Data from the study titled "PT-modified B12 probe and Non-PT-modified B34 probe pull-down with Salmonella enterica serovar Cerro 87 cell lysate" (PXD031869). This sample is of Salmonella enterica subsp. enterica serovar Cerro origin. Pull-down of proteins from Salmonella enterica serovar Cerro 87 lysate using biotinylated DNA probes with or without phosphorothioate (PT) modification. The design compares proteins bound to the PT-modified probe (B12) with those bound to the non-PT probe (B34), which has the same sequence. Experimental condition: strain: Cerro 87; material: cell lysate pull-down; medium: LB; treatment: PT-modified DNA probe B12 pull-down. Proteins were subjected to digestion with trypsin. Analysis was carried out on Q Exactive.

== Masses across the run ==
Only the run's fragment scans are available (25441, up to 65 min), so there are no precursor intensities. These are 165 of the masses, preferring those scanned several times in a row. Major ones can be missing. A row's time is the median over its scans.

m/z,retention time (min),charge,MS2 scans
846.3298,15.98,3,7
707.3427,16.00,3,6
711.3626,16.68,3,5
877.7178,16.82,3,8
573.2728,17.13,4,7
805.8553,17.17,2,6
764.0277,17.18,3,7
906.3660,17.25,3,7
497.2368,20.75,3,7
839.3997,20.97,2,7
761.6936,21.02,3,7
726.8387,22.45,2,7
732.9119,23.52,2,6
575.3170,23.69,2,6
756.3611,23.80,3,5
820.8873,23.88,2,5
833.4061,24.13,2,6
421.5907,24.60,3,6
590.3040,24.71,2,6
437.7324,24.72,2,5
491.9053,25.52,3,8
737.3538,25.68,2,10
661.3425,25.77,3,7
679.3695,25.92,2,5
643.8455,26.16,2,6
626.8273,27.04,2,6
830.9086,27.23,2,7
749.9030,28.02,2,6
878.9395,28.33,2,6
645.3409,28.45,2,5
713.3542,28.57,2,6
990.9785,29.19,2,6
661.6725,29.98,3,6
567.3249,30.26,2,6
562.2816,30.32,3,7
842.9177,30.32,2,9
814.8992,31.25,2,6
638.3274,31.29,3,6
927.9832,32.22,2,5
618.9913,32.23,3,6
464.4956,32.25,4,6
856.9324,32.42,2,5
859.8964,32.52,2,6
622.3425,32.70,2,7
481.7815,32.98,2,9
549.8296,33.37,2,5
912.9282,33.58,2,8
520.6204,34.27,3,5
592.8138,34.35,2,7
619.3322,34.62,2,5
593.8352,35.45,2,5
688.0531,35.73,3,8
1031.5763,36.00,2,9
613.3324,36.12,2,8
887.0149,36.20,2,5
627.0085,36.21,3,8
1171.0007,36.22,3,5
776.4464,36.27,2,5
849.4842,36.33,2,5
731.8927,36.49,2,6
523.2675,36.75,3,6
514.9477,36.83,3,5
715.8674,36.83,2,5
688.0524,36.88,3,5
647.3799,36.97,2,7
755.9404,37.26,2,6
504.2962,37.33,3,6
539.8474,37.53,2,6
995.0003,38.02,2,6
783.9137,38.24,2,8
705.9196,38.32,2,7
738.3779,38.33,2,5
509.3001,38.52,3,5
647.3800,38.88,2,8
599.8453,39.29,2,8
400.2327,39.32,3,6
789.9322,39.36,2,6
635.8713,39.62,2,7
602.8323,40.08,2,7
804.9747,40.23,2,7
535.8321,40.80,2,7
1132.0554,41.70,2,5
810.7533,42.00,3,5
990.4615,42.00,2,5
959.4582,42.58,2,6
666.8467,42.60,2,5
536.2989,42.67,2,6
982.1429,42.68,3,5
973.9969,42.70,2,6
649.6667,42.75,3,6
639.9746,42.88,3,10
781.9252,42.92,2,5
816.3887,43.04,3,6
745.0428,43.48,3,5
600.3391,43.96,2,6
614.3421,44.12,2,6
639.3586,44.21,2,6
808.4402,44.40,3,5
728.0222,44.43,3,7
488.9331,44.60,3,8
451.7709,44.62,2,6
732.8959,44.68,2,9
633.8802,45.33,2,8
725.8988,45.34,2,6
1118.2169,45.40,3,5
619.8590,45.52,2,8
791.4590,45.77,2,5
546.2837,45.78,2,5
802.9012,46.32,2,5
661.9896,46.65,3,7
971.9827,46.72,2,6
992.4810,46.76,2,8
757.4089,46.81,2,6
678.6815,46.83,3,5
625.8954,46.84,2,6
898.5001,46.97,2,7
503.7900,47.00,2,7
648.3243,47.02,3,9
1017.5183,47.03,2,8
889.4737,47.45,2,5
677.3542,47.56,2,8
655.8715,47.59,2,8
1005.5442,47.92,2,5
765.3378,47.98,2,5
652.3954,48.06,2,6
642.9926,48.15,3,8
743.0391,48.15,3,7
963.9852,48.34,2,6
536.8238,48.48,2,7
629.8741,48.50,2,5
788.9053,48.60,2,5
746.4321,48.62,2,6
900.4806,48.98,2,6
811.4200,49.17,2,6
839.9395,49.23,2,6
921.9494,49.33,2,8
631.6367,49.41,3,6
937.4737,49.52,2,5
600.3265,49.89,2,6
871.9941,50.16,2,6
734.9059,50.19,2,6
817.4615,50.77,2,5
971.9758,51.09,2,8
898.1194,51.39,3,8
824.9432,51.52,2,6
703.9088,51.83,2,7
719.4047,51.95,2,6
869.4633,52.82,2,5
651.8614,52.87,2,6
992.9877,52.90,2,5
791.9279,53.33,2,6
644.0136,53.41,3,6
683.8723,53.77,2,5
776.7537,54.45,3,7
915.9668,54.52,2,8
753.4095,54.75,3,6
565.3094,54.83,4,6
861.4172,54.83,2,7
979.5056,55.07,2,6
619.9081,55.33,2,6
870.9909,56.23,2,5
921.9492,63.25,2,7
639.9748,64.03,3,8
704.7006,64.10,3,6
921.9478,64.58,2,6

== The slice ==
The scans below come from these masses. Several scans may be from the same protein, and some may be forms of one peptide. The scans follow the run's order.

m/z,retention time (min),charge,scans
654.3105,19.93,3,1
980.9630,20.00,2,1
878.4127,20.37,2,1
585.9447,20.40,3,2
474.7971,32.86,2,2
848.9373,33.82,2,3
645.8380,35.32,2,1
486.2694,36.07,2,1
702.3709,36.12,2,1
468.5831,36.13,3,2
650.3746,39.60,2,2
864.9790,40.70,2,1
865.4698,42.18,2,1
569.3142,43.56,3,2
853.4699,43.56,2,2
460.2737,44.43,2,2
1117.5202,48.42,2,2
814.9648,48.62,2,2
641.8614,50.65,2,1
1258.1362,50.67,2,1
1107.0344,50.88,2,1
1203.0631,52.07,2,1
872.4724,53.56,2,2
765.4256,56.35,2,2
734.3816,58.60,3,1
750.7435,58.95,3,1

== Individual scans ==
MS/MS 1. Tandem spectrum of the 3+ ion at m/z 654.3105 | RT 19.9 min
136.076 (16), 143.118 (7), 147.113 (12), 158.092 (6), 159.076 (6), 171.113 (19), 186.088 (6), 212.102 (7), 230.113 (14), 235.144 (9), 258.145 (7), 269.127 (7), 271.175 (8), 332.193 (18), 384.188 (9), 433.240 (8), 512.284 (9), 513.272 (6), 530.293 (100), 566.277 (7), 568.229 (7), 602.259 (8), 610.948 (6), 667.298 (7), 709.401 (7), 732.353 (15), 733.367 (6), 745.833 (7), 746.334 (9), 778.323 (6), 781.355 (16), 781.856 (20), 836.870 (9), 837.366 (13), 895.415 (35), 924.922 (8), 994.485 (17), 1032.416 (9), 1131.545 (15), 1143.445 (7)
Peak assignments:
147.113  y1 +K
332.193  y3 +GQ
433.240  y4 +T
530.293  y5 +P
732.353  y7 +SD
895.415  y8 +Y
994.485  y9 +V
1131.545  y10 +H
566.277  y10²⁺
745.833  y13²⁺ +NNM
781.355  y14²⁺ +A
171.113  b2 +LG
258.145  y2-NH3
512.284  y5-H2O
836.870  y15-NH3²⁺
143.118  a2
158.092  int AN-CO
159.076  int GT
186.088  int AN
212.102  int TQ-H2O
230.113  int TQ
384.188  int PTGQ
136.076  Imm-Y
746.334  y13²⁺ isotope
781.856  y14²⁺ isotope
837.366  y15-NH3²⁺ isotope
Top candidate: LGTQANNMHVYSDPTGQK
Probability correct: 99%

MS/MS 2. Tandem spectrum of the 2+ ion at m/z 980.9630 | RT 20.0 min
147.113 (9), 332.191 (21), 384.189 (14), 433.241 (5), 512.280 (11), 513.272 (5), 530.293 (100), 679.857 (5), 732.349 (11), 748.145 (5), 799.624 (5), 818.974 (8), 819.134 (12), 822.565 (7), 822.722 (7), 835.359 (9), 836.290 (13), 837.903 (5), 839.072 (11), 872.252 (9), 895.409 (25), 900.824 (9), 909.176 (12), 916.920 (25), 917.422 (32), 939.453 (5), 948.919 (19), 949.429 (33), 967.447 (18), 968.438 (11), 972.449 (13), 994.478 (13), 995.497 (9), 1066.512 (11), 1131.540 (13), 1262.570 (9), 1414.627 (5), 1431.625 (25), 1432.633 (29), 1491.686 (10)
The same neutral mass as scan 1, at another charge and at about the same time. The peaks in common include that scan's y1, y3, y4, y5, y7, y8, y9 and y10.
Peak assignments:
147.113  y1 +K
332.191  y3 +GQ
433.241  y4 +T
530.293  y5 +P
732.349  y7 +SD
895.409  y8 +Y
994.478  y9 +V
1131.540  y10 +H
1262.570  y11 +M
967.447  b9
1066.512  b10 +V
1431.625  b13 +YSD
512.280  y5-H2O
513.272  y5-NH3
949.429  b9-H2O
1414.627  b13-NH3
835.359  b16-NH3²⁺
972.449  p-NH3²⁺
384.189  int PTGQ
1432.633  b13 isotope
Top candidate: LGTQANNMHVYSDPTGQK
Probability correct: 99%

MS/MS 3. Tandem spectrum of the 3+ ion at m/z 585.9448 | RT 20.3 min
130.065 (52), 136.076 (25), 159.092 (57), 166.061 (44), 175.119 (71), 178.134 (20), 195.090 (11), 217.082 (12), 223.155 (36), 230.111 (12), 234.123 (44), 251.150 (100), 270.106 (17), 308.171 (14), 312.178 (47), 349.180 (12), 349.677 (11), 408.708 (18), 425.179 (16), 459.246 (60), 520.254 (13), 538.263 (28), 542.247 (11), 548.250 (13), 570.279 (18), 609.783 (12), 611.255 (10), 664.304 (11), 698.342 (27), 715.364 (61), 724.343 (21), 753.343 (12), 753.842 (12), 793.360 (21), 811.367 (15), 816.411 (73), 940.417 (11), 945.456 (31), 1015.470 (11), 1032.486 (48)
Peak assignments:
175.119  y1 +R
312.178  y2 +H
459.246  y3 +F
715.364  y5 +QQ
816.411  y6 +T
408.708  y6²⁺
945.456  y7 +E
1032.486  y8 +S
609.783  y9²⁺ +W
753.343  y12²⁺ +GTE
548.250  y13³⁺ +H
251.150  b2 +LH
308.171  b3 +G
538.263  b5 +TE
724.343  b6 +W
811.367  b7 +S
940.417  b8 +E
570.279  y4-NH3
698.342  y5-NH3
520.254  b5-H2O
793.360  b7-H2O
223.155  a2
217.082  int SE
230.111  int TQ
425.179  int HGTE
159.092  Imm-W
753.842  y12²⁺ isotope
Top candidate: LHGTEWSETQQFHR
Probability correct: 99%

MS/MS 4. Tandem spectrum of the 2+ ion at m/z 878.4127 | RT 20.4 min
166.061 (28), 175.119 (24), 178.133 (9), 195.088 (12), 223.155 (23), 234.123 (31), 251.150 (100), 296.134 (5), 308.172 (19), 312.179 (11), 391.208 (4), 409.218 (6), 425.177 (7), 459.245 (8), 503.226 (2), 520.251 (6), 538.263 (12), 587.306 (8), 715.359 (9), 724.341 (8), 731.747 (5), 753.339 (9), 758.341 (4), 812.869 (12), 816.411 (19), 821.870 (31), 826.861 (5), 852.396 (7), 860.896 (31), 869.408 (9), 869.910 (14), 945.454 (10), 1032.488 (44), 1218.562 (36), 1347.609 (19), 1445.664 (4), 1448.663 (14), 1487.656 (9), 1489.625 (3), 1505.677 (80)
Same neutral mass as scan 3, in a different charge state and at about the same time. Recurring here: that scan's y1, y2, y3, y5, y6, y7, y8 and y12²⁺.
Peak assignments:
175.119  y1 +R
312.179  y2 +H
459.245  y3 +F
587.306  y4 +Q
715.359  y5 +Q
816.411  y6 +T
945.454  y7 +E
1032.488  y8 +S
1218.562  y9 +W
1347.609  y10 +E
1448.663  y11 +T
1505.677  y12 +G
753.339  y12²⁺
821.870  y13²⁺ +H
251.150  b2 +LH
308.172  b3 +G
409.218  b4 +T
538.263  b5 +E
724.341  b6 +W
1487.656  y12-H2O
812.869  y13-H2O²⁺
391.208  b4-H2O
520.251  b5-H2O
223.155  a2
869.408  p-H2O²⁺
869.910  p-NH3²⁺
195.088  int HG
296.134  int HGT
425.177  int HGTE
Top candidate: LHGTEWSETQQFHR
Probability correct: 99%

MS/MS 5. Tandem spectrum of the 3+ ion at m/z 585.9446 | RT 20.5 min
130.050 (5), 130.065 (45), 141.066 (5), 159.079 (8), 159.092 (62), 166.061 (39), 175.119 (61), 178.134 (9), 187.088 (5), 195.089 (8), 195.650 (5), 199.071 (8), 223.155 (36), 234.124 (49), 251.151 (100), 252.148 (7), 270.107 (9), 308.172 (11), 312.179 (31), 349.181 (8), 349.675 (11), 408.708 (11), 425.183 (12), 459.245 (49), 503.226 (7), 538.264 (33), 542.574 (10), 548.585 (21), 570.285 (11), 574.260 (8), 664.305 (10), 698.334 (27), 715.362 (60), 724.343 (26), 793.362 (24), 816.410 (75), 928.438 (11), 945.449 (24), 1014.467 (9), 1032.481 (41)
The same precursor as scan 3 and at about the same time. The peaks in common include scan 3's y1, y2, y3, y5, y6, y6²⁺, y7 and y8.
Peak assignments:
175.119  y1 +R
312.179  y2 +H
459.245  y3 +F
715.362  y5 +QQ
816.410  y6 +T
408.708  y6²⁺
945.449  y7 +E
1032.481  y8 +S
251.151  b2 +LH
308.172  b3 +G
538.264  b5 +TE
724.343  b6 +W
570.285  y4-NH3
698.334  y5-NH3
349.675  y5-NH3²⁺
928.438  y7-NH3
1014.467  y8-H2O
793.362  b7-H2O
223.155  a2
195.089  int HG
159.092  Imm-W
Top candidate: LHGTEWSETQQFHR
Probability correct: 99%

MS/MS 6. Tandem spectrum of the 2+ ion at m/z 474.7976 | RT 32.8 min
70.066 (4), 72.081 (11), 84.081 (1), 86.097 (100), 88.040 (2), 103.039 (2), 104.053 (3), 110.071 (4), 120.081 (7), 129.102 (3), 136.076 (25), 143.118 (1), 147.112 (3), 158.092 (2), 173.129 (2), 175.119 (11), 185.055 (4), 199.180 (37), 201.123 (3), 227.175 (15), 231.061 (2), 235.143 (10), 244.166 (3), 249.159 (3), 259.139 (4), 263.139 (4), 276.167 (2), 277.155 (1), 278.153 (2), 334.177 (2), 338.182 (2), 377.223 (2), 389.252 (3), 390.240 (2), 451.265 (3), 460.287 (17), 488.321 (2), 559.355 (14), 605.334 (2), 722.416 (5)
Peak assignments:
175.119  y1 +R
276.167  y2 +T
389.252  y3 +L
460.287  y4 +A
559.355  y5 +V
722.416  y6 +Y
227.175  b2 +LL
390.240  b3 +Y
158.092  y1-NH3
259.139  y2-NH3
199.180  a2
235.143  int YV-CO
249.159  int LY-CO
263.139  int YV
277.155  int LY
334.177  int YVA
72.081  Imm-V
86.097  Imm-L/I
136.076  Imm-Y
Top candidate: LLYVALTR
Probability correct: 98%

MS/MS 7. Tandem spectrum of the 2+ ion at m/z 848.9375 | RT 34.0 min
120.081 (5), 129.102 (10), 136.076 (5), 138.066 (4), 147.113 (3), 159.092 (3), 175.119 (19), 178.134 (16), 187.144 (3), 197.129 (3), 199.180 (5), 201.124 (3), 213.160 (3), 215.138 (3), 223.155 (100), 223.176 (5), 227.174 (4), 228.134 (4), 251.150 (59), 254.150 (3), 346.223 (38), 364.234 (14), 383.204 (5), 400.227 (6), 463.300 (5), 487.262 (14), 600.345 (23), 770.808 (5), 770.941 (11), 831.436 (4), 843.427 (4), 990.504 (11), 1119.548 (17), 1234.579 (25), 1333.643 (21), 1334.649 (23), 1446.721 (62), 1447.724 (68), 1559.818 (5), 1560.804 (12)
Peak assignments:
175.119  y1 +R
400.227  y3 +PQ
487.262  y4 +S
600.345  y5 +I
843.427  y7 +QD
990.504  y8 +F
1119.548  y9 +E
1234.579  y10 +D
1333.643  y11 +V
1446.721  y12 +L
1559.818  y13 +I
251.150  b2 +HI
364.234  b3 +L
463.300  b4 +V
383.204  y3-NH3
346.223  b3-H2O
223.155  a2
199.180  int IL-CO
201.124  int IS
213.160  int LV
227.174  int IL
120.081  Imm-F
1334.649  y11 isotope
1447.724  y12 isotope
Top candidate: HILVDEFQDISPQR
Probability correct: 99%

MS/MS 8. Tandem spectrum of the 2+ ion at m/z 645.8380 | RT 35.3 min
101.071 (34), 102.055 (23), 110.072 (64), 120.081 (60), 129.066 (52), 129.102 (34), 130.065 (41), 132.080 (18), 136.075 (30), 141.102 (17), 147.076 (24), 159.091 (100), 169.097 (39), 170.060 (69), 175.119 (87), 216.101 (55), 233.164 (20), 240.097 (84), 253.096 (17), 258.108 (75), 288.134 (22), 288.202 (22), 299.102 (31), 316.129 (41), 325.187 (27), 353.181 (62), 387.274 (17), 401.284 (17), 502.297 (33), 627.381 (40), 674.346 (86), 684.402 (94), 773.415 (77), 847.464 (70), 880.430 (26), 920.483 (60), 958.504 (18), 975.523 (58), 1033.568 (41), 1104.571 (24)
Peak assignments:
175.119  y1 +R
288.202  y2 +I
387.274  y3 +V
502.297  y4 +D
773.415  y7 +VGD
920.483  y8 +F
1033.568  y9 +L
258.108  b2 +EQ
674.346  b6
240.097  b2-H2O
353.181  b3-H2O
102.055  a1
101.071  Imm-Q
120.081  Imm-F
Top candidate: EQLFVGDDVIR
Probability correct: 99%

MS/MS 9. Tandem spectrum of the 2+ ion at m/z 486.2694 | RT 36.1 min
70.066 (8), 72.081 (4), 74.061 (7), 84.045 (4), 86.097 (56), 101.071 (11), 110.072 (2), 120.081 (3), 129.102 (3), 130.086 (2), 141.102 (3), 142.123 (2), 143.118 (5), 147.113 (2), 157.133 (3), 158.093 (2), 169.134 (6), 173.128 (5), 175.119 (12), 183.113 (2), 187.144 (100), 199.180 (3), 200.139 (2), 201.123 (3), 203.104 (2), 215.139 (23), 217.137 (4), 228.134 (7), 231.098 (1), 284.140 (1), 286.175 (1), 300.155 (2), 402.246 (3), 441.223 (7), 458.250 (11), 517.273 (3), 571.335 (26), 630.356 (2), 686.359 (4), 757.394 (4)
Peak assignments:
175.119  y1 +R
458.250  y3 +PW
571.335  y4 +L
686.359  y5 +D
757.394  y6 +A
215.139  b2 +TL
286.175  b3 +A
158.093  y1-NH3
441.223  y3-NH3
74.061  a1
187.144  a2
284.140  int PW
300.155  int LAD
70.066  Imm-P
86.097  Imm-L/I
Top candidate: TLADLPWR
Probability correct: 99%

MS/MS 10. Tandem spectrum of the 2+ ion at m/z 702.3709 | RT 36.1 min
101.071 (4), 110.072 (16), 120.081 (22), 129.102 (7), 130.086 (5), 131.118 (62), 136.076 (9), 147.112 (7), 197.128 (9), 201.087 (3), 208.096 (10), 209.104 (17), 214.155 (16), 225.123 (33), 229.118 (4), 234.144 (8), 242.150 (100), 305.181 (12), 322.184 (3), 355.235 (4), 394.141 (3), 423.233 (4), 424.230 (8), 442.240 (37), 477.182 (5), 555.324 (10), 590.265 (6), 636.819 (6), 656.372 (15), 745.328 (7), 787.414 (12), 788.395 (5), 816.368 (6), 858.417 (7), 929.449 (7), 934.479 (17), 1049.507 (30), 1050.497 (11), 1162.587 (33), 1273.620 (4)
Peak assignments:
147.112  y1 +K
234.144  y2 +S
305.181  y3 +A
442.240  y4 +H
555.324  y5 +I
656.372  y6 +T
787.414  y7 +M
934.479  y8 +F
1049.507  y9 +D
1162.587  y10 +I
242.150  b2 +LQ
355.235  b3 +I
129.102  y1-H2O
130.086  y1-NH3
424.230  y4-H2O
1273.620  y11-NH3
636.819  y11-H2O²⁺
225.123  b2-NH3
214.155  a2
209.104  int HA
229.118  int ID
322.184  int IHA
394.141  int DFM
423.233  int TIHA
101.071  Imm-Q
110.072  Imm-H
120.081  Imm-F
Top candidate: LQIDFMTIHASK
Probability correct: 99%

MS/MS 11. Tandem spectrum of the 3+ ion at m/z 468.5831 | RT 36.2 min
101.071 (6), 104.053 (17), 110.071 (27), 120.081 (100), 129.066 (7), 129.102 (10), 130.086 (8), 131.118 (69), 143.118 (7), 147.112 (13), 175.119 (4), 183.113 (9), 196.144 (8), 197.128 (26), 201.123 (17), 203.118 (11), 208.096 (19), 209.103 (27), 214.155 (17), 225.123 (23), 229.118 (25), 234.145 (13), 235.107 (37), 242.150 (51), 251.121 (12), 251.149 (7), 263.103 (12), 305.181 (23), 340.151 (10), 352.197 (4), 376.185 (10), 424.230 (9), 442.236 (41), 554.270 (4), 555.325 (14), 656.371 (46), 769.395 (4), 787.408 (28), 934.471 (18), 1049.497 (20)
The same neutral mass as scan 10, in a different charge state and at about the same time. Recurring here: that scan's y2, y3, y4, y5, y6, y7, y8 and y9.
Peak assignments:
147.112  y1 +K
234.145  y2 +S
305.181  y3 +A
442.236  y4 +H
555.325  y5 +I
656.371  y6 +T
787.408  y7 +M
934.471  y8 +F
1049.497  y9 +D
242.150  b2 +LQ
129.102  y1-H2O
130.086  y1-NH3
424.230  y4-H2O
769.395  y7-H2O
225.123  b2-NH3
214.155  a2
201.123  int ID-CO
209.103  int HA
229.118  int ID
235.107  int DF-CO
251.149  int IH
263.103  int DF
352.197  int TIH
376.185  int IDF
101.071  Imm-Q
104.053  Imm-M
110.071  Imm-H
120.081  Imm-F
Top candidate: LQIDFMTIHASK
Probability correct: 99%

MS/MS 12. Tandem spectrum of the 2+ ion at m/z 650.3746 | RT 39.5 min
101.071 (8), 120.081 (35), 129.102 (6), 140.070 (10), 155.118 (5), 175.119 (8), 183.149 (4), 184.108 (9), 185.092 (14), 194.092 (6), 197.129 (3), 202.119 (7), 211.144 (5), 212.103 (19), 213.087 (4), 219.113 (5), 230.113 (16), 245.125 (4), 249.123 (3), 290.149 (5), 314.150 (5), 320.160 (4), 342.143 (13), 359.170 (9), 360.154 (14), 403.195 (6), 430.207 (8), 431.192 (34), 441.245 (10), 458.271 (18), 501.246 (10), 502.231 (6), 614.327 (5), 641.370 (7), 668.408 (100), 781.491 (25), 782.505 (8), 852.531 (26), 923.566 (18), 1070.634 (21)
Peak assignments:
175.119  y1 +R
458.271  y4 +PVS
668.408  y6 +PL
781.491  y7 +L
852.531  y8 +A
923.566  y9 +A
1070.634  y10 +F
230.113  b2 +QT
245.125  y2-NH3
441.245  y4-NH3
212.103  b2-H2O
213.087  b2-NH3
359.170  b3-H2O
360.154  b3-NH3
430.207  b4-H2O
431.192  b4-NH3
501.246  b5-H2O
502.231  b5-NH3
614.327  b6-H2O
101.071  a1
202.119  a2
641.370  p-H2O²⁺
183.149  int LP-CO
197.129  int PV
211.144  int LP
219.113  int FA
249.123  int TF
290.149  int FAA
320.160  int TFA
120.081  Imm-F
Top candidate: QTFAALPLPVSR
Probability correct: 99%

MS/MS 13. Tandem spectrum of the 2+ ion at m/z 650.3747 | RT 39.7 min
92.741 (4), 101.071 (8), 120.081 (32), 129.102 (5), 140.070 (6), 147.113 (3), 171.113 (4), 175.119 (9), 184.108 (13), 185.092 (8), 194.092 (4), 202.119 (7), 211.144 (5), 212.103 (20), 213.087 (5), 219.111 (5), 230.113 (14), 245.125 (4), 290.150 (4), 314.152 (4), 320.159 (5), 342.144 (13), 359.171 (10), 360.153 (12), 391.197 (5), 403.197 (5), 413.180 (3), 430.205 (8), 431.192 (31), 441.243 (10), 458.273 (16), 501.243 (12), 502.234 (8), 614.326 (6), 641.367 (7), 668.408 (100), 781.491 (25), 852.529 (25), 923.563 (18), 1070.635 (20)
The same precursor as scan 12 and at about the same time. Shared peaks include that scan's b2, y1, y4, y6, y7, y8, y9 and y10.
Peak assignments:
175.119  y1 +R
458.273  y4 +PVS
668.408  y6 +PL
781.491  y7 +L
852.529  y8 +A
923.563  y9 +A
1070.635  y10 +F
230.113  b2 +QT
245.125  y2-NH3
441.243  y4-NH3
212.103  b2-H2O
213.087  b2-NH3
359.171  b3-H2O
360.153  b3-NH3
430.205  b4-H2O
431.192  b4-NH3
501.243  b5-H2O
502.234  b5-NH3
614.326  b6-H2O
101.071  a1
202.119  a2
641.367  p-H2O²⁺
211.144  int LP
219.111  int FA
290.150  int FAA
320.159  int TFA
391.197  int TFAA
120.081  Imm-F
Top candidate: QTFAALPLPVSR
Probability correct: 99%

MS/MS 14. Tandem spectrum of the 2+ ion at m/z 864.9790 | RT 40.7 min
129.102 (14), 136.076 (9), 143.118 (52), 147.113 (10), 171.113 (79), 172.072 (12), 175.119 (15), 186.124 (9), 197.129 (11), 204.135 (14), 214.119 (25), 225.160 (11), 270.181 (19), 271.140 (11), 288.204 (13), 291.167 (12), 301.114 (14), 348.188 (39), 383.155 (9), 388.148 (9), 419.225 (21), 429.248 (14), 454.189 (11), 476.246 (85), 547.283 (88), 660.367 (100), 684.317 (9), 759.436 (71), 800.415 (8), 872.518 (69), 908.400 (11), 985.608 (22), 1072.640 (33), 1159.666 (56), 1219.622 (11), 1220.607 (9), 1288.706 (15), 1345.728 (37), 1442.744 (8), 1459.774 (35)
Peak assignments:
147.113  y1 +K
204.135  y2 +G
291.167  y3 +S
348.188  y4 +G
419.225  y5 +A
476.246  y6 +G
547.283  y7 +A
660.367  y8 +L
759.436  y9 +V
872.518  y10 +L
985.608  y11 +L
1072.640  y12 +S
1159.666  y13 +S
1288.706  y14 +E
1345.728  y15 +G
1459.774  y16 +N
171.113  b2 +AV
270.181  b3 +V
129.102  y1-H2O
186.124  y2-H2O
1442.744  y16-NH3
143.118  a2
172.072  int NG
214.119  int VN
271.140  int VNG
301.114  int NGE
388.148  int NGES
Top candidate: AVVNGESSLLVLAGAGSGK
Probability correct: 99%

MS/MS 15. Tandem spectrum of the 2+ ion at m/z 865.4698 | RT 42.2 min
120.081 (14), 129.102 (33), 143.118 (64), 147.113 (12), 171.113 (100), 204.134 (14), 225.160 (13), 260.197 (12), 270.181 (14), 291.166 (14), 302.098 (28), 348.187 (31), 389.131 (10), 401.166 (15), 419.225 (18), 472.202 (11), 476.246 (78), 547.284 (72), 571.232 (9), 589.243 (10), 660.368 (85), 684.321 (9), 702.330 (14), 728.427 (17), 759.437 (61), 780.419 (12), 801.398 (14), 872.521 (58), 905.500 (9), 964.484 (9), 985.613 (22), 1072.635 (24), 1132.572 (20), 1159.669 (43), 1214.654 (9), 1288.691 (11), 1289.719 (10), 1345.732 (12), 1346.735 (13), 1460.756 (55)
Compared with scan 14, the neutral mass is about 0.98 Da heavier. Shared peaks include that scan's y7, y8, y9, y10, y11, y12, y13 and y15. Shifted by that mass: scan 14's y16 to 1460.756.
Peak assignments:
147.113  y1 +K
204.134  y2 +G
291.166  y3 +S
348.187  y4 +G
419.225  y5 +A
476.246  y6 +G
547.284  y7 +A
660.368  y8 +L
759.437  y9 +V
872.521  y10 +L
985.613  y11 +L
1072.635  y12 +S
1159.669  y13 +S
1345.732  y15 +GE
1460.756  y16 +N[Deamidated]
780.419  y17²⁺ +V
171.113  b2 +AV
270.181  b3 +V
129.102  y1-H2O
143.118  a2
302.098  int N[Deamidated]GE
389.131  int N[Deamidated]GES
401.166  int VN[Deamidated]GE
1346.735  y15 isotope
Top candidate: AVVN[Deamidated]GESSLLVLAGAGSGK
Probability correct: 90%

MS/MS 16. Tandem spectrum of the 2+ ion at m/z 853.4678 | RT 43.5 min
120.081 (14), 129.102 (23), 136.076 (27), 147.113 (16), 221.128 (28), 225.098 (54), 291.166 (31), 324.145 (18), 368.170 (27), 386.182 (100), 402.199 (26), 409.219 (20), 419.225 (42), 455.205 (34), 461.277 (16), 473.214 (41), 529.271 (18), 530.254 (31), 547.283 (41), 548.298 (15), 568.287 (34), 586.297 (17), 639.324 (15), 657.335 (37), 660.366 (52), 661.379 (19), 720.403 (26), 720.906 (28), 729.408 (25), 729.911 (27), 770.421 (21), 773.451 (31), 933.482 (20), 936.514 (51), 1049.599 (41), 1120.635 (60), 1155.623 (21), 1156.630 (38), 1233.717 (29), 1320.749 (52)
Peak assignments:
147.113  y1 +K
291.166  y3 +GS
419.225  y4 +Q
547.283  y5 +Q
660.366  y6 +I
773.451  y7 +I
936.514  y8 +Y
1049.599  y9 +L
1120.635  y10 +A
1233.717  y11 +L
1320.749  y12 +S
729.408  y13²⁺ +H
386.182  b3 +TFH
473.214  b4 +S
586.297  b5 +L
657.335  b6 +A
770.421  b7 +L
933.482  b8 +Y
129.102  y1-H2O
402.199  y4-NH3
529.271  y5-H2O
530.254  y5-NH3
720.403  y13-H2O²⁺
368.170  b3-H2O
455.205  b4-H2O
568.287  b5-H2O
639.324  b6-H2O
221.128  a2
225.098  int HS
409.219  int HSLA
461.277  int LALY
120.081  Imm-F
136.076  Imm-Y
720.906  y13-H2O²⁺ isotope
729.911  y13²⁺ isotope
Top candidate: TFHSLALYIIQQGSK
Probability correct: 99%

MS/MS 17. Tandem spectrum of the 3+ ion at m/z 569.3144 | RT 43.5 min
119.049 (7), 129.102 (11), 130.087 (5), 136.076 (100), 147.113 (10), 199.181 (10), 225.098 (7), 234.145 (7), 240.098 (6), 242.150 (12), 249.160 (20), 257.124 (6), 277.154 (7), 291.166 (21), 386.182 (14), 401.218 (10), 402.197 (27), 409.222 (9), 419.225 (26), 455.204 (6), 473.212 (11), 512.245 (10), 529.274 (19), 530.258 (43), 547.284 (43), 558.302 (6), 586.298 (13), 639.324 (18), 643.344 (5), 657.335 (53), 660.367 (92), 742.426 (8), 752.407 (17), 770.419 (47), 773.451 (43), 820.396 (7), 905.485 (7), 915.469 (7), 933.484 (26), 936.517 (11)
Same neutral mass as scan 16, at another charge and at about the same time. Shared peaks include that scan's b8, y1, y3, y4, y5, y6, y7 and y8.
Peak assignments:
147.113  y1 +K
234.145  y2 +S
291.166  y3 +G
419.225  y4 +Q
547.284  y5 +Q
660.367  y6 +I
773.451  y7 +I
936.517  y8 +Y
386.182  b3 +TFH
473.212  b4 +S
586.298  b5 +L
657.335  b6 +A
770.419  b7 +L
933.484  b8 +Y
129.102  y1-H2O
130.087  y1-NH3
401.218  y4-H2O
402.197  y4-NH3
529.274  y5-H2O
530.258  y5-NH3
643.344  y6-NH3
455.204  b4-H2O
639.324  b6-H2O
752.407  b7-H2O
915.469  b8-H2O
558.302  a5
742.426  a7
905.485  a8
225.098  int HS
242.150  int IQ
249.160  int LY-CO
257.124  int QQ
277.154  int LY
409.222  int HSLA
136.076  Imm-Y
Top candidate: TFHSLALYIIQQGSK
Probability correct: 99%

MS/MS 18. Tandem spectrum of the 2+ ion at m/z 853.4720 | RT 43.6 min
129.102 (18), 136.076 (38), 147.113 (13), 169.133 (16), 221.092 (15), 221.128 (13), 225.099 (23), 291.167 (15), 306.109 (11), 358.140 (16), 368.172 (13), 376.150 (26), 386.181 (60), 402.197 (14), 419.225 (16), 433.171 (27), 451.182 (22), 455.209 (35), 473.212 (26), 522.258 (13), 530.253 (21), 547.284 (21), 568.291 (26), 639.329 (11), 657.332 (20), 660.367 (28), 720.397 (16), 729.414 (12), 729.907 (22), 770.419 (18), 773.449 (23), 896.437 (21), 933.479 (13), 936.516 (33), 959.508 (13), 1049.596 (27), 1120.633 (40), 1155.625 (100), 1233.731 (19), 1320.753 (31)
Same neutral mass as scan 17, in a different charge state and at about the same time. The peaks in common include that scan's b8, y1, y3, y4, y5, y6, y7 and y8.
Peak assignments:
147.113  y1 +K
291.167  y3 +GS
419.225  y4 +Q
547.284  y5 +Q
660.367  y6 +I
773.449  y7 +I
936.516  y8 +Y
1049.596  y9 +L
1120.633  y10 +A
1233.731  y11 +L
1320.753  y12 +S
729.414  y13²⁺ +H
386.181  b3 +TFH
473.212  b4 +S
657.332  b6 +LA
770.419  b7 +L
933.479  b8 +Y
129.102  y1-H2O
402.197  y4-NH3
530.253  y5-NH3
720.397  y13-H2O²⁺
368.172  b3-H2O
455.209  b4-H2O
568.291  b5-H2O
639.329  b6-H2O
221.128  a2
225.099  int HS
136.076  Imm-Y
Top candidate: TFHSLALYIIQQGSK
Probability correct: 90%

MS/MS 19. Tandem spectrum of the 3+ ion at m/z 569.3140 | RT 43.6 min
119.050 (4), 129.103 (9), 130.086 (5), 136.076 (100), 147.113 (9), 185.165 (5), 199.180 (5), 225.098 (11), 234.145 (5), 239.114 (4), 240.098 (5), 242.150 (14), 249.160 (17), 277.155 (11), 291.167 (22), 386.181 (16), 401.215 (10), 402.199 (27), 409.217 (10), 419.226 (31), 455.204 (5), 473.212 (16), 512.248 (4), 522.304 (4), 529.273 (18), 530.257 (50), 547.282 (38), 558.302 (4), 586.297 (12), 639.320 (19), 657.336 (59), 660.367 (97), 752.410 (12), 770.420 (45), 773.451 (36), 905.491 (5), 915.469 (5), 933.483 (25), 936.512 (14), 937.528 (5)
Same neutral mass as scan 16, in a different charge state and at about the same time. The peaks in common include that scan's b8, y1, y3, y4, y5, y6, y7 and y8.
Peak assignments:
147.113  y1 +K
234.145  y2 +S
291.167  y3 +G
419.226  y4 +Q
547.282  y5 +Q
660.367  y6 +I
773.451  y7 +I
936.512  y8 +Y
386.181  b3 +TFH
473.212  b4 +S
586.297  b5 +L
657.336  b6 +A
770.420  b7 +L
933.483  b8 +Y
129.103  y1-H2O
130.086  y1-NH3
401.215  y4-H2O
402.199  y4-NH3
529.273  y5-H2O
530.257  y5-NH3
455.204  b4-H2O
639.320  b6-H2O
752.410  b7-H2O
915.469  b8-H2O
558.302  a5
905.491  a8
225.098  int HS
242.150  int IQ
249.160  int LY-CO
277.155  int LY
409.217  int HSLA
136.076  Imm-Y
Top candidate: TFHSLALYIIQQGSK
Probability correct: 99%

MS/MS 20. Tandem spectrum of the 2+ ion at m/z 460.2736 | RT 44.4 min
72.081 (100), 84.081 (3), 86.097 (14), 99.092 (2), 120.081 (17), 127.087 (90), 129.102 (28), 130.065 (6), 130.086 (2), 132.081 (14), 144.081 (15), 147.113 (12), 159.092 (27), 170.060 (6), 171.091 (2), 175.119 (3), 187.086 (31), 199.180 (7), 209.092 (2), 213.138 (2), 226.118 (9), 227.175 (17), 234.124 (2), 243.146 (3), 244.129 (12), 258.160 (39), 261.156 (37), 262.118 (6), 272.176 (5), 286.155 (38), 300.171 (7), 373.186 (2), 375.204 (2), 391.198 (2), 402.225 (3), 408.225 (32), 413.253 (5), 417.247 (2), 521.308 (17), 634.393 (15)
Peak assignments:
147.113  y1 +K
261.156  y2 +N
408.225  y3 +F
521.308  y4 +L
634.393  y5 +L
286.155  b2 +VW
129.102  y1-H2O
130.086  y1-NH3
243.146  y2-H2O
244.129  y2-NH3
391.198  y3-NH3
402.225  y6-NH3²⁺
258.160  a2
199.180  int LL-CO
227.175  int LL
234.124  int FN-CO
262.118  int FN
272.176  int WL-CO
300.171  int WL
375.204  int LFN
413.253  int WLL
72.081  Imm-V
84.081  Imm-K-NH3
86.097  Imm-L/I
120.081  Imm-F
159.092  Imm-W
Top candidate: VWLLFNK
Probability correct: 99%

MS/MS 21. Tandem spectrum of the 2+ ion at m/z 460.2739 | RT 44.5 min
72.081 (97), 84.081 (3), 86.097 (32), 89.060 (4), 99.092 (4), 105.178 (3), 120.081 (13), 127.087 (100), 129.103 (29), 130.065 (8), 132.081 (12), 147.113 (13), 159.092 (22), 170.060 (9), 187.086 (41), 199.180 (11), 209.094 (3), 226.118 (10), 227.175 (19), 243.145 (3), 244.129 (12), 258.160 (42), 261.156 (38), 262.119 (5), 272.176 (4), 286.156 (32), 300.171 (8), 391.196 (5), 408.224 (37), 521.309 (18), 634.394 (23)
The same precursor as scan 20 and at about the same time. The peaks in common include that scan's b2, y1, y2, y3, y4 and y5.
Peak assignments:
147.113  y1 +K
261.156  y2 +N
408.224  y3 +F
521.309  y4 +L
634.394  y5 +L
286.156  b2 +VW
129.103  y1-H2O
243.145  y2-H2O
244.129  y2-NH3
391.196  y3-NH3
258.160  a2
199.180  int LL-CO
227.175  int LL
262.119  int FN
272.176  int WL-CO
300.171  int WL
72.081  Imm-V
84.081  Imm-K-NH3
86.097  Imm-L/I
120.081  Imm-F
159.092  Imm-W
Top candidate: VWLLFNK
Probability correct: 99%

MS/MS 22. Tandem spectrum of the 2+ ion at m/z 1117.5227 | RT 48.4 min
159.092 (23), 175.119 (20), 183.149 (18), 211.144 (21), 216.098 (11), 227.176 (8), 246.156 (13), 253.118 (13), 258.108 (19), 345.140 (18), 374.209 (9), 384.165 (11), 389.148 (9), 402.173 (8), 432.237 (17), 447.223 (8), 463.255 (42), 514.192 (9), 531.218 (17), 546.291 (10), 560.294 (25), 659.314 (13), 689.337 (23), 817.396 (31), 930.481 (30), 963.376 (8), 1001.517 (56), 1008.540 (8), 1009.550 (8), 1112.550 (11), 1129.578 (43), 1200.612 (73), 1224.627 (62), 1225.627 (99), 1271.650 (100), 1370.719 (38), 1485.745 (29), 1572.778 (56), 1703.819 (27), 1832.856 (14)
Peak assignments:
175.119  y1 +R
246.156  y2 +A
432.237  y3 +W
560.294  y4 +Q
689.337  y5 +E
817.396  y6 +Q
930.481  y7 +L
1001.517  y8 +A
1129.578  y9 +Q
1200.612  y10 +A
1271.650  y11 +A
1370.719  y12 +V
1485.745  y13 +D
1572.778  y14 +S
1703.819  y15 +M
1832.856  y16 +E
402.173  b3 +WSQ
531.218  b4 +E
1112.550  y9-NH3
384.165  b3-H2O
514.192  b4-NH3
216.098  int SQ
258.108  int QE
345.140  int SQE
389.148  int QEM
159.092  Imm-W
Top candidate: WSQEMSDVAAQALQEQWAR
Probability correct: 99%

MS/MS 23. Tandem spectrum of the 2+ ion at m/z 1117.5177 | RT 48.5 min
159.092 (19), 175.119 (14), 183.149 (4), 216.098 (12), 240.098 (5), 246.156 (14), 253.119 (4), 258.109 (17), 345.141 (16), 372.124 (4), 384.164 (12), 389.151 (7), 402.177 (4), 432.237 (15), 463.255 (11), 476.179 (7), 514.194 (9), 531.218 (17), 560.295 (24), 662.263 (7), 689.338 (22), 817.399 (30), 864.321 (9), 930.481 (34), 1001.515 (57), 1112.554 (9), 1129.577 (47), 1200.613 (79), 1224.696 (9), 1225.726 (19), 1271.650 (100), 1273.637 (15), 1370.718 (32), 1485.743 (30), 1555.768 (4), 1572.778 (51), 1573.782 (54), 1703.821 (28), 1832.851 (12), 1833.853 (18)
The same precursor as scan 22 and at about the same time. The peaks in common include scan 22's y9, y10, y11, y12, y13, y14, y15 and y16.
Peak assignments:
175.119  y1 +R
246.156  y2 +A
432.237  y3 +W
560.295  y4 +Q
689.338  y5 +E
817.399  y6 +Q
930.481  y7 +L
1001.515  y8 +A
1129.577  y9 +Q
1200.613  y10 +A
1271.650  y11 +A
1370.718  y12 +V
1485.743  y13 +D
1572.778  y14 +S
1703.821  y15 +M
1832.851  y16 +E
402.177  b3 +WSQ
531.218  b4 +E
662.263  b5 +M
864.321  b7 +SD
1112.554  y9-NH3
1555.768  y14-NH3
384.164  b3-H2O
514.194  b4-NH3
216.098  int SQ
240.098  int QE-H2O
258.109  int QE
345.141  int SQE
389.151  int QEM
476.179  int SQEM
159.092  Imm-W
1573.782  y14 isotope
1833.853  y16 isotope
Top candidate: WSQEMSDVAAQALQEQWAR
Probability correct: 99%

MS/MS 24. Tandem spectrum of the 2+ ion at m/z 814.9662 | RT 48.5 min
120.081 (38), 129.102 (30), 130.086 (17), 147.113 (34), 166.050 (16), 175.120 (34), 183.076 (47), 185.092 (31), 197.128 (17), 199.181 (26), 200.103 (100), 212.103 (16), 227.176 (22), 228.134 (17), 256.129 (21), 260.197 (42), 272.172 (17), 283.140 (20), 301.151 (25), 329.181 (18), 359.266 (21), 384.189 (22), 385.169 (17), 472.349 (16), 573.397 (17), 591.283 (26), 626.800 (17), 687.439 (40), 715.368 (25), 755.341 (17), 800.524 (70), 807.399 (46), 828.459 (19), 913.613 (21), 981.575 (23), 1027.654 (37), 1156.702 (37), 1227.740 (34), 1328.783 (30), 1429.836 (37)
Peak assignments:
147.113  y1 +K
260.197  y2 +I
359.266  y3 +V
472.349  y4 +L
573.397  y5 +T
687.439  y6 +N
800.524  y7 +I
913.613  y8 +I
1027.654  y9 +N
1156.702  y10 +E
1227.740  y11 +A
1328.783  y12 +T
1429.836  y13 +T
200.103  b2 +AQ
301.151  b3 +T
129.102  y1-H2O
130.086  y1-NH3
183.076  b2-NH3
283.140  b3-H2O
384.189  b4-H2O
385.169  b4-NH3
199.181  int II-CO
227.176  int II
228.134  int NI
329.181  int INT
Top candidate: AQTTAENIINTLVIK
Probability correct: 99%

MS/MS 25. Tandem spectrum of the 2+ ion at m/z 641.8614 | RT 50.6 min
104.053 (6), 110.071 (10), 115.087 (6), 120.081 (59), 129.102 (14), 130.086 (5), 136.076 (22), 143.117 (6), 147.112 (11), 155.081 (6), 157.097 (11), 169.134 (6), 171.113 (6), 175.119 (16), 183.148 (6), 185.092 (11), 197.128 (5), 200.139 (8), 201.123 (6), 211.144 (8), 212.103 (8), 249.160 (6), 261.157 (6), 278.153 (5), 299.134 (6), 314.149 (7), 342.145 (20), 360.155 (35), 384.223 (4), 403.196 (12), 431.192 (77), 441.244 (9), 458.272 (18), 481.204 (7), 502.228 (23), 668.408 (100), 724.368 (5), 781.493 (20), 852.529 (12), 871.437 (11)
Relative to scan 12, this peptide measures about 17.03 Da lighter. Recurring here: that scan's y1, y4, y6, y7 and y8.
Peak assignments:
175.119  y1 +R
458.272  y4 +PVS
668.408  y6 +PL
781.493  y7 +L
852.529  y8 +A
360.155  b3 +[Gln->pyro-Glu]-QTF
431.192  b4 +A
502.228  b5 +A
441.244  y4-NH3
342.145  b3-H2O
185.092  a2
403.196  a4
169.134  int PV-CO
183.148  int LP-CO
197.128  int PV
211.144  int LP
120.081  Imm-F
Top candidate: [Gln->pyro-Glu]-QTFAALPLPVSR
Probability correct: 99%

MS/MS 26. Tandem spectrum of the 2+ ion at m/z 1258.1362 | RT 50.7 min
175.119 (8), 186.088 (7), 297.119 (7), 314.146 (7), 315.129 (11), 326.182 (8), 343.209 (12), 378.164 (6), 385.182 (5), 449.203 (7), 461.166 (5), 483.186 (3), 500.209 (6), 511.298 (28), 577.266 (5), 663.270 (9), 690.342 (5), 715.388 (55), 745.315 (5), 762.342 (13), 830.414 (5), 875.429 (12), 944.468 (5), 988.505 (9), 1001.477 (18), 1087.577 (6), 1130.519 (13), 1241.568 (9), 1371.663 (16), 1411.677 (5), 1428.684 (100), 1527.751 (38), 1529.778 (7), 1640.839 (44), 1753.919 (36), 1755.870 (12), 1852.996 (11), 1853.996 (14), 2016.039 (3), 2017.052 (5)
Peak assignments:
175.119  y1 +R
343.209  y3 +PA
511.298  y5 +PA
715.388  y7 +GF
830.414  y8 +D
1001.477  y10 +GN
1130.519  y11 +E
1371.663  y13 +LQ
1428.684  y14 +G
1527.751  y15 +V
1640.839  y16 +L
1753.919  y17 +I
1852.996  y18 +V
2016.039  y19 +Y
186.088  b2 +GQ
314.146  b3 +Q
385.182  b4 +A
500.209  b5 +D
663.270  b6 +Y
762.342  b7 +V
875.429  b8 +I
988.505  b9 +L
1087.577  b10 +V
326.182  y3-NH3
297.119  b3-NH3
483.186  b5-NH3
745.315  b7-NH3
315.129  int QAD
378.164  int DYV
449.203  int ADYV
1853.996  y18 isotope
2017.052  y19 isotope
Top candidate: GQQADYVILVGLQEGNDGFPAPAR
Probability correct: 99%

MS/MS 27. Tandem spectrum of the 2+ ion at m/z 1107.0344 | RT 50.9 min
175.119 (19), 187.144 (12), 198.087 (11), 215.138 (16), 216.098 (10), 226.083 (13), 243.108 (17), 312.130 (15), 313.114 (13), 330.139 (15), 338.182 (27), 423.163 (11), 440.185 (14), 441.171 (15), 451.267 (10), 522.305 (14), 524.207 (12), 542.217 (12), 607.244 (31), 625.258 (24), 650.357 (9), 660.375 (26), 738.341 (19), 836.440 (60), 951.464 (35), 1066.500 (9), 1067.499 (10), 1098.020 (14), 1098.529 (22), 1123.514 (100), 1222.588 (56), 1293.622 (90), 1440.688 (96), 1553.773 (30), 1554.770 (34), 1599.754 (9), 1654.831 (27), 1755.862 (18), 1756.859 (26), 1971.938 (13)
Peak assignments:
175.119  y1 +R
338.182  y2 +Y
451.267  y3 +I
522.305  y4 +A
650.357  y5 +Q
836.440  y6 +W
951.464  y7 +D
1066.500  y8 +D
1123.514  y9 +G
1222.588  y10 +V
1293.622  y11 +A
1440.688  y12 +F
1553.773  y13 +L
1654.831  y14 +T
1755.862  y15 +T
243.108  b2 +QN
330.139  b3 +S
226.083  b2-NH3
312.130  b3-H2O
313.114  b3-NH3
440.185  b4-H2O
441.171  b4-NH3
542.217  b5-NH3
1098.020  p-H2O²⁺
1098.529  p-NH3²⁺
187.144  int TL-CO
198.087  int SQ-H2O
215.138  int TL
216.098  int SQ
1067.499  y8 isotope
1554.770  y13 isotope
1756.859  y15 isotope
Top candidate: QNSQTTLFAVGDDWQAIYR
Probability correct: 99%

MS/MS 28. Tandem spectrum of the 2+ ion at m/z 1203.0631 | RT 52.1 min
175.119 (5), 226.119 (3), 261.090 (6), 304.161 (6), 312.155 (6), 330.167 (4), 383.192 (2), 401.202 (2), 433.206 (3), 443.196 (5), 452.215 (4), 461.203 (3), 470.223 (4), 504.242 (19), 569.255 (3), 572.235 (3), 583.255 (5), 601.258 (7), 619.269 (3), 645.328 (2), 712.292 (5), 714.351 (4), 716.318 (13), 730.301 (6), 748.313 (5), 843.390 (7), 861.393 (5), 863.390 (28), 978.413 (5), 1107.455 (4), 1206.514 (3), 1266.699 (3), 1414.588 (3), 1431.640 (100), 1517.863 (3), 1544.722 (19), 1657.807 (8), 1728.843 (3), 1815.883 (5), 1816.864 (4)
Peak assignments:
175.119  y1 +R
304.161  y2 +E
433.206  y3 +E
504.242  y4 +A
619.269  y5 +D
716.318  y6 +P
863.390  y7 +F
978.413  y8 +D
1107.455  y9 +E
1206.514  y10 +V
1431.640  y12 +PQ
1544.722  y13 +L
1657.807  y14 +L
1728.843  y15 +A
1815.883  y16 +S
330.167  b3 +ESI
461.203  b4 +M
748.313  b7 +ESA
861.393  b8 +L
601.258  y5-H2O
312.155  b3-H2O
443.196  b4-H2O
572.235  b5-H2O
730.301  b7-H2O
843.390  b8-H2O
226.119  int PQ
261.090  int ME
401.202  int ESAL
569.255  int PQVED
Top candidate: ESIMESALLPQVEDFPDAEER
Probability correct: 99%

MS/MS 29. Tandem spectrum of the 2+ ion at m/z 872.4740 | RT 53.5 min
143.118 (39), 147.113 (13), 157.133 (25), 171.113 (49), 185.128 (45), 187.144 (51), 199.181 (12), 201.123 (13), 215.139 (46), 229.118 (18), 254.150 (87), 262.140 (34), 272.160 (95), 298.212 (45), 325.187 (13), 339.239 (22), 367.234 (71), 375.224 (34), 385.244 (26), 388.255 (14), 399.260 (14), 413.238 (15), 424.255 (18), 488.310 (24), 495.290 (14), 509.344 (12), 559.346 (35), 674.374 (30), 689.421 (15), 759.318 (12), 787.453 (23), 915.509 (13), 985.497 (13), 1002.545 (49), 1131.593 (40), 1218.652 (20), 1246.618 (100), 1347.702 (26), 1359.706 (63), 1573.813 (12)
Peak assignments:
147.113  y1 +K
262.140  y2 +D
375.224  y3 +L
488.310  y4 +L
559.346  y5 +A
674.374  y6 +D
787.453  y7 +L
915.509  y8 +Q
1002.545  y9 +S
1131.593  y10 +E
1246.618  y11 +D
1359.706  y12 +L
1573.813  y14 +TL
171.113  b2 +AV
272.160  b3 +T
385.244  b4 +L
254.150  b3-H2O
367.234  b4-H2O
143.118  a2
187.144  int TL-CO
201.123  int VT
215.139  int TL
229.118  int LD
413.238  int LDAL
Top candidate: AVTLLDESQLDALLDK
Probability correct: 99%
Another precursor seems to contribute: AILVESAEELTSLAVAK (2+), giving b2 185.128, b3 298.212, y4 388.255, y7 689.421, y12 1218.652, y13 1347.702

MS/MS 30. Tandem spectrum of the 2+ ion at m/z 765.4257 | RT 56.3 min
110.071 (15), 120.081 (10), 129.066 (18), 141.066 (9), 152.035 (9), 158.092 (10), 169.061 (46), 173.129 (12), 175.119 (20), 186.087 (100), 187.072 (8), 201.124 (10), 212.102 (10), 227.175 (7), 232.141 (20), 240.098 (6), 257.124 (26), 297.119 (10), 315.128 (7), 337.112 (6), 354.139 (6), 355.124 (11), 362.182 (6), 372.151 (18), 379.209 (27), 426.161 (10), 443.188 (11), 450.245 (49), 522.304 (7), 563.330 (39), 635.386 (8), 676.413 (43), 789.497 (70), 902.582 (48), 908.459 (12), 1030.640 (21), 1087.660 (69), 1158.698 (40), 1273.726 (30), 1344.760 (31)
Peak assignments:
175.119  y1 +R
232.141  y2 +G
379.209  y3 +F
450.245  y4 +A
563.330  y5 +L
676.413  y6 +L
789.497  y7 +L
902.582  y8 +I
1030.640  y9 +Q
1087.660  y10 +G
1158.698  y11 +A
1273.726  y12 +D
1344.760  y13 +A
186.087  b2 +GQ
257.124  b3 +A
372.151  b4 +D
443.188  b5 +A
362.182  y3-NH3
169.061  b2-NH3
240.098  b3-NH3
354.139  b4-H2O
355.124  b4-NH3
426.161  b5-NH3
158.092  a2
129.066  int AG
187.072  int AD
227.175  int IL
315.128  int QAD
120.081  Imm-F
Top candidate: GQADAGQILLLAFGR
Probability correct: 99%

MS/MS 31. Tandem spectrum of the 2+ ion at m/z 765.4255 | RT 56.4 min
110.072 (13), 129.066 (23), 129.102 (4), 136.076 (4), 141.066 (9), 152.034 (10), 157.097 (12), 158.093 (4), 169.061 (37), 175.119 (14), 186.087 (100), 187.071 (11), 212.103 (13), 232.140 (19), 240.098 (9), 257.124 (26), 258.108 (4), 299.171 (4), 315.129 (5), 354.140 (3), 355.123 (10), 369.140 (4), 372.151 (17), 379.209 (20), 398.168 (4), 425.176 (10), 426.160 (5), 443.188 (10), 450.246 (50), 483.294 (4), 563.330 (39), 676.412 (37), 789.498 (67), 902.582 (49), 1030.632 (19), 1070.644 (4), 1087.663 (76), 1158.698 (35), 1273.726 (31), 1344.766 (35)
Same precursor as scan 30 and at about the same time. The peaks in common include that scan's y6, y7, y8, y9, y10, y11, y12 and y13.
Peak assignments:
175.119  y1 +R
232.140  y2 +G
379.209  y3 +F
450.246  y4 +A
563.330  y5 +L
676.412  y6 +L
789.498  y7 +L
902.582  y8 +I
1030.632  y9 +Q
1087.663  y10 +G
1158.698  y11 +A
1273.726  y12 +D
1344.766  y13 +A
186.087  b2 +GQ
257.124  b3 +A
372.151  b4 +D
443.188  b5 +A
1070.644  y10-NH3
169.061  b2-NH3
240.098  b3-NH3
354.140  b4-H2O
355.123  b4-NH3
425.176  b5-H2O
426.160  b5-NH3
158.093  a2
129.066  int AG
187.071  int AD
258.108  int ADA
299.171  int GQI
315.129  int QAD
Top candidate: GQADAGQILLLAFGR
Probability correct: 99%

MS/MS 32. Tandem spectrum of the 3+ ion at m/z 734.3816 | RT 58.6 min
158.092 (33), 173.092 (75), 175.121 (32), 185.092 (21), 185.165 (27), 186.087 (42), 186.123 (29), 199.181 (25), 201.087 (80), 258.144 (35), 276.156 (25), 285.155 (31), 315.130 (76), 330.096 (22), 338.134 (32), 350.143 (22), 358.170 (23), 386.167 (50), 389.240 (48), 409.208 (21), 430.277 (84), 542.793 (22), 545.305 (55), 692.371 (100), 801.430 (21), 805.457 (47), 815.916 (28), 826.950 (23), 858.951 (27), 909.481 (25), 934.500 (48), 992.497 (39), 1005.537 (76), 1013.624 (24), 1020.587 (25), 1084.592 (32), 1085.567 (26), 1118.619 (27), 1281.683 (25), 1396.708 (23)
Peak assignments:
276.156  y2 +EK
389.240  y3 +L
1084.592  y9
542.793  y9²⁺
801.430  y14²⁺
858.951  y15²⁺ +D
201.087  b2 +AE
315.130  b3 +N
386.167  b4 +A
258.144  y2-H2O
1020.587  y9-CH4SO
826.950  y15-CH4SO²⁺
173.092  a2
358.170  a4
285.155  int NAV
Top candidate: AENAVDFSGLIHQAM[Oxidation]VILEK
Probability correct: 90%

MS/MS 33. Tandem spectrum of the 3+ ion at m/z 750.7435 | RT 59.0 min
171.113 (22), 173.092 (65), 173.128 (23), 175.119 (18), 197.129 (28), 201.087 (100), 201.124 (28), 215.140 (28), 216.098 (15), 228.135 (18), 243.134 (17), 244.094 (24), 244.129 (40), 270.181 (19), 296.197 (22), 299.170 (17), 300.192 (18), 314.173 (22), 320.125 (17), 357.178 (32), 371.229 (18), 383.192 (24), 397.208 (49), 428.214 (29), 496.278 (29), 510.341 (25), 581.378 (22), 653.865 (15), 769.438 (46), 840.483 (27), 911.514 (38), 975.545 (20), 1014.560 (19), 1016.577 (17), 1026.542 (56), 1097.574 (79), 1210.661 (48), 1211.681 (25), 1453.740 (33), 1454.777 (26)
Peak assignments:
510.341  y4
581.378  y5 +A
769.438  y7 +GM
840.483  y8 +A
1026.542  y10 +DA
1097.574  y11 +A
1210.661  y12 +L
1453.740  y14 +NE
201.087  b2 +AE
314.173  b3 +I
911.514  b9
1016.577  y20-H2O²⁺
397.208  b4-H2O
496.278  b5-H2O
173.092  a2
171.113  int VA
173.128  int TV-CO
197.129  int IT-H2O
201.124  int TV
215.140  int IT
216.098  int NE-CO
228.135  int IN
243.134  int EI
244.094  int NE
270.181  int VVA
299.170  int AIN
300.192  int TVV
357.178  int INE
371.229  int TVVA
428.214  int AINE
Top candidate: AEITVVAINELADAAGMAHLLK
Probability correct: 99%

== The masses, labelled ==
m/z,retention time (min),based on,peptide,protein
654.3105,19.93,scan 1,LGTQANNMHVYSDPTGQK,dcrB
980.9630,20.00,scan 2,LGTQANNMHVYSDPTGQK,dcrB
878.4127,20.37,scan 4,LHGTEWSETQQFHR,helD
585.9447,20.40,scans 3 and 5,LHGTEWSETQQFHR,helD
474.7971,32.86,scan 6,LLYVALTR,helD
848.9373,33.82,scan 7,HILVDEFQDISPQR,helD
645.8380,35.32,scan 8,EQLFVGDDVIR,epd
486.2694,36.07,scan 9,TLADLPWR,epd
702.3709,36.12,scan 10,LQIDFMTIHASK,helD
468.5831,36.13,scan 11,LQIDFMTIHASK,helD
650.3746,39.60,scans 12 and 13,QTFAALPLPVSR,helD
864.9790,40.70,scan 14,AVVNGESSLLVLAGAGSGK,helD
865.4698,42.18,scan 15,AVVN[Deamidated]GESSLLVLAGAGSGK,helD
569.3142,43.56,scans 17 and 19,TFHSLALYIIQQGSK,helD
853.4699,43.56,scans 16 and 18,TFHSLALYIIQQGSK,helD
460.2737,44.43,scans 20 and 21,VWLLFNK,helD
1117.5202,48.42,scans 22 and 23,WSQEMSDVAAQALQEQWAR,helD
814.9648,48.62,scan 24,AQTTAENIINTLVIK,dcrB
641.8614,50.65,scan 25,[Gln->pyro-Glu]-QTFAALPLPVSR,helD
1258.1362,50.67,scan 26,GQQADYVILVGLQEGNDGFPAPAR,helD
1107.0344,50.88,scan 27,QNSQTTLFAVGDDWQAIYR,helD
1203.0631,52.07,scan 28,ESIMESALLPQVEDFPDAEER,helD
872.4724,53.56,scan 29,AVTLLDESQLDALLDK,helD
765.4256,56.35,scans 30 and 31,GQADAGQILLLAFGR,helD
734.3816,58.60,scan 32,AENAVDFSGLIHQAM[Oxidation]VILEK,helD
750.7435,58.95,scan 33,AEITVVAINELADAAGMAHLLK,epd

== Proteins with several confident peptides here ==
- Scans 1, 2 and 24: 2 peptides of Inner membrane lipoprotein DcrB (dcrB, A0A2T9Q9L1). These scans cover residues 65-82 and 171-185 of its 185 residues.
- Scans 3, 4, 5, 6, 7, 10, 11, 12, 13, 14, 15, 16, 17, 18, 19, 20, 21, 22, 23, 25, 26, 27, 28, 29, 30, 31 and 32: 15 peptides of DNA 3'-5' helicase (helD, A0A2T9Q607). These scans cover residues 69-82, 91-109, 134-145, 204-222, 237-251, 274-288, 405-424, 433-446, 456-474, 537-552, 587-643, 645-652 and 657-663 of its 684 residues.
- Scans 8, 9 and 33: 3 peptides of D-erythrose-4-phosphate dehydrogenase (epd, Q7CPU5). These scans cover residues 28-49, 66-76 and 82-89 of its 348 residues.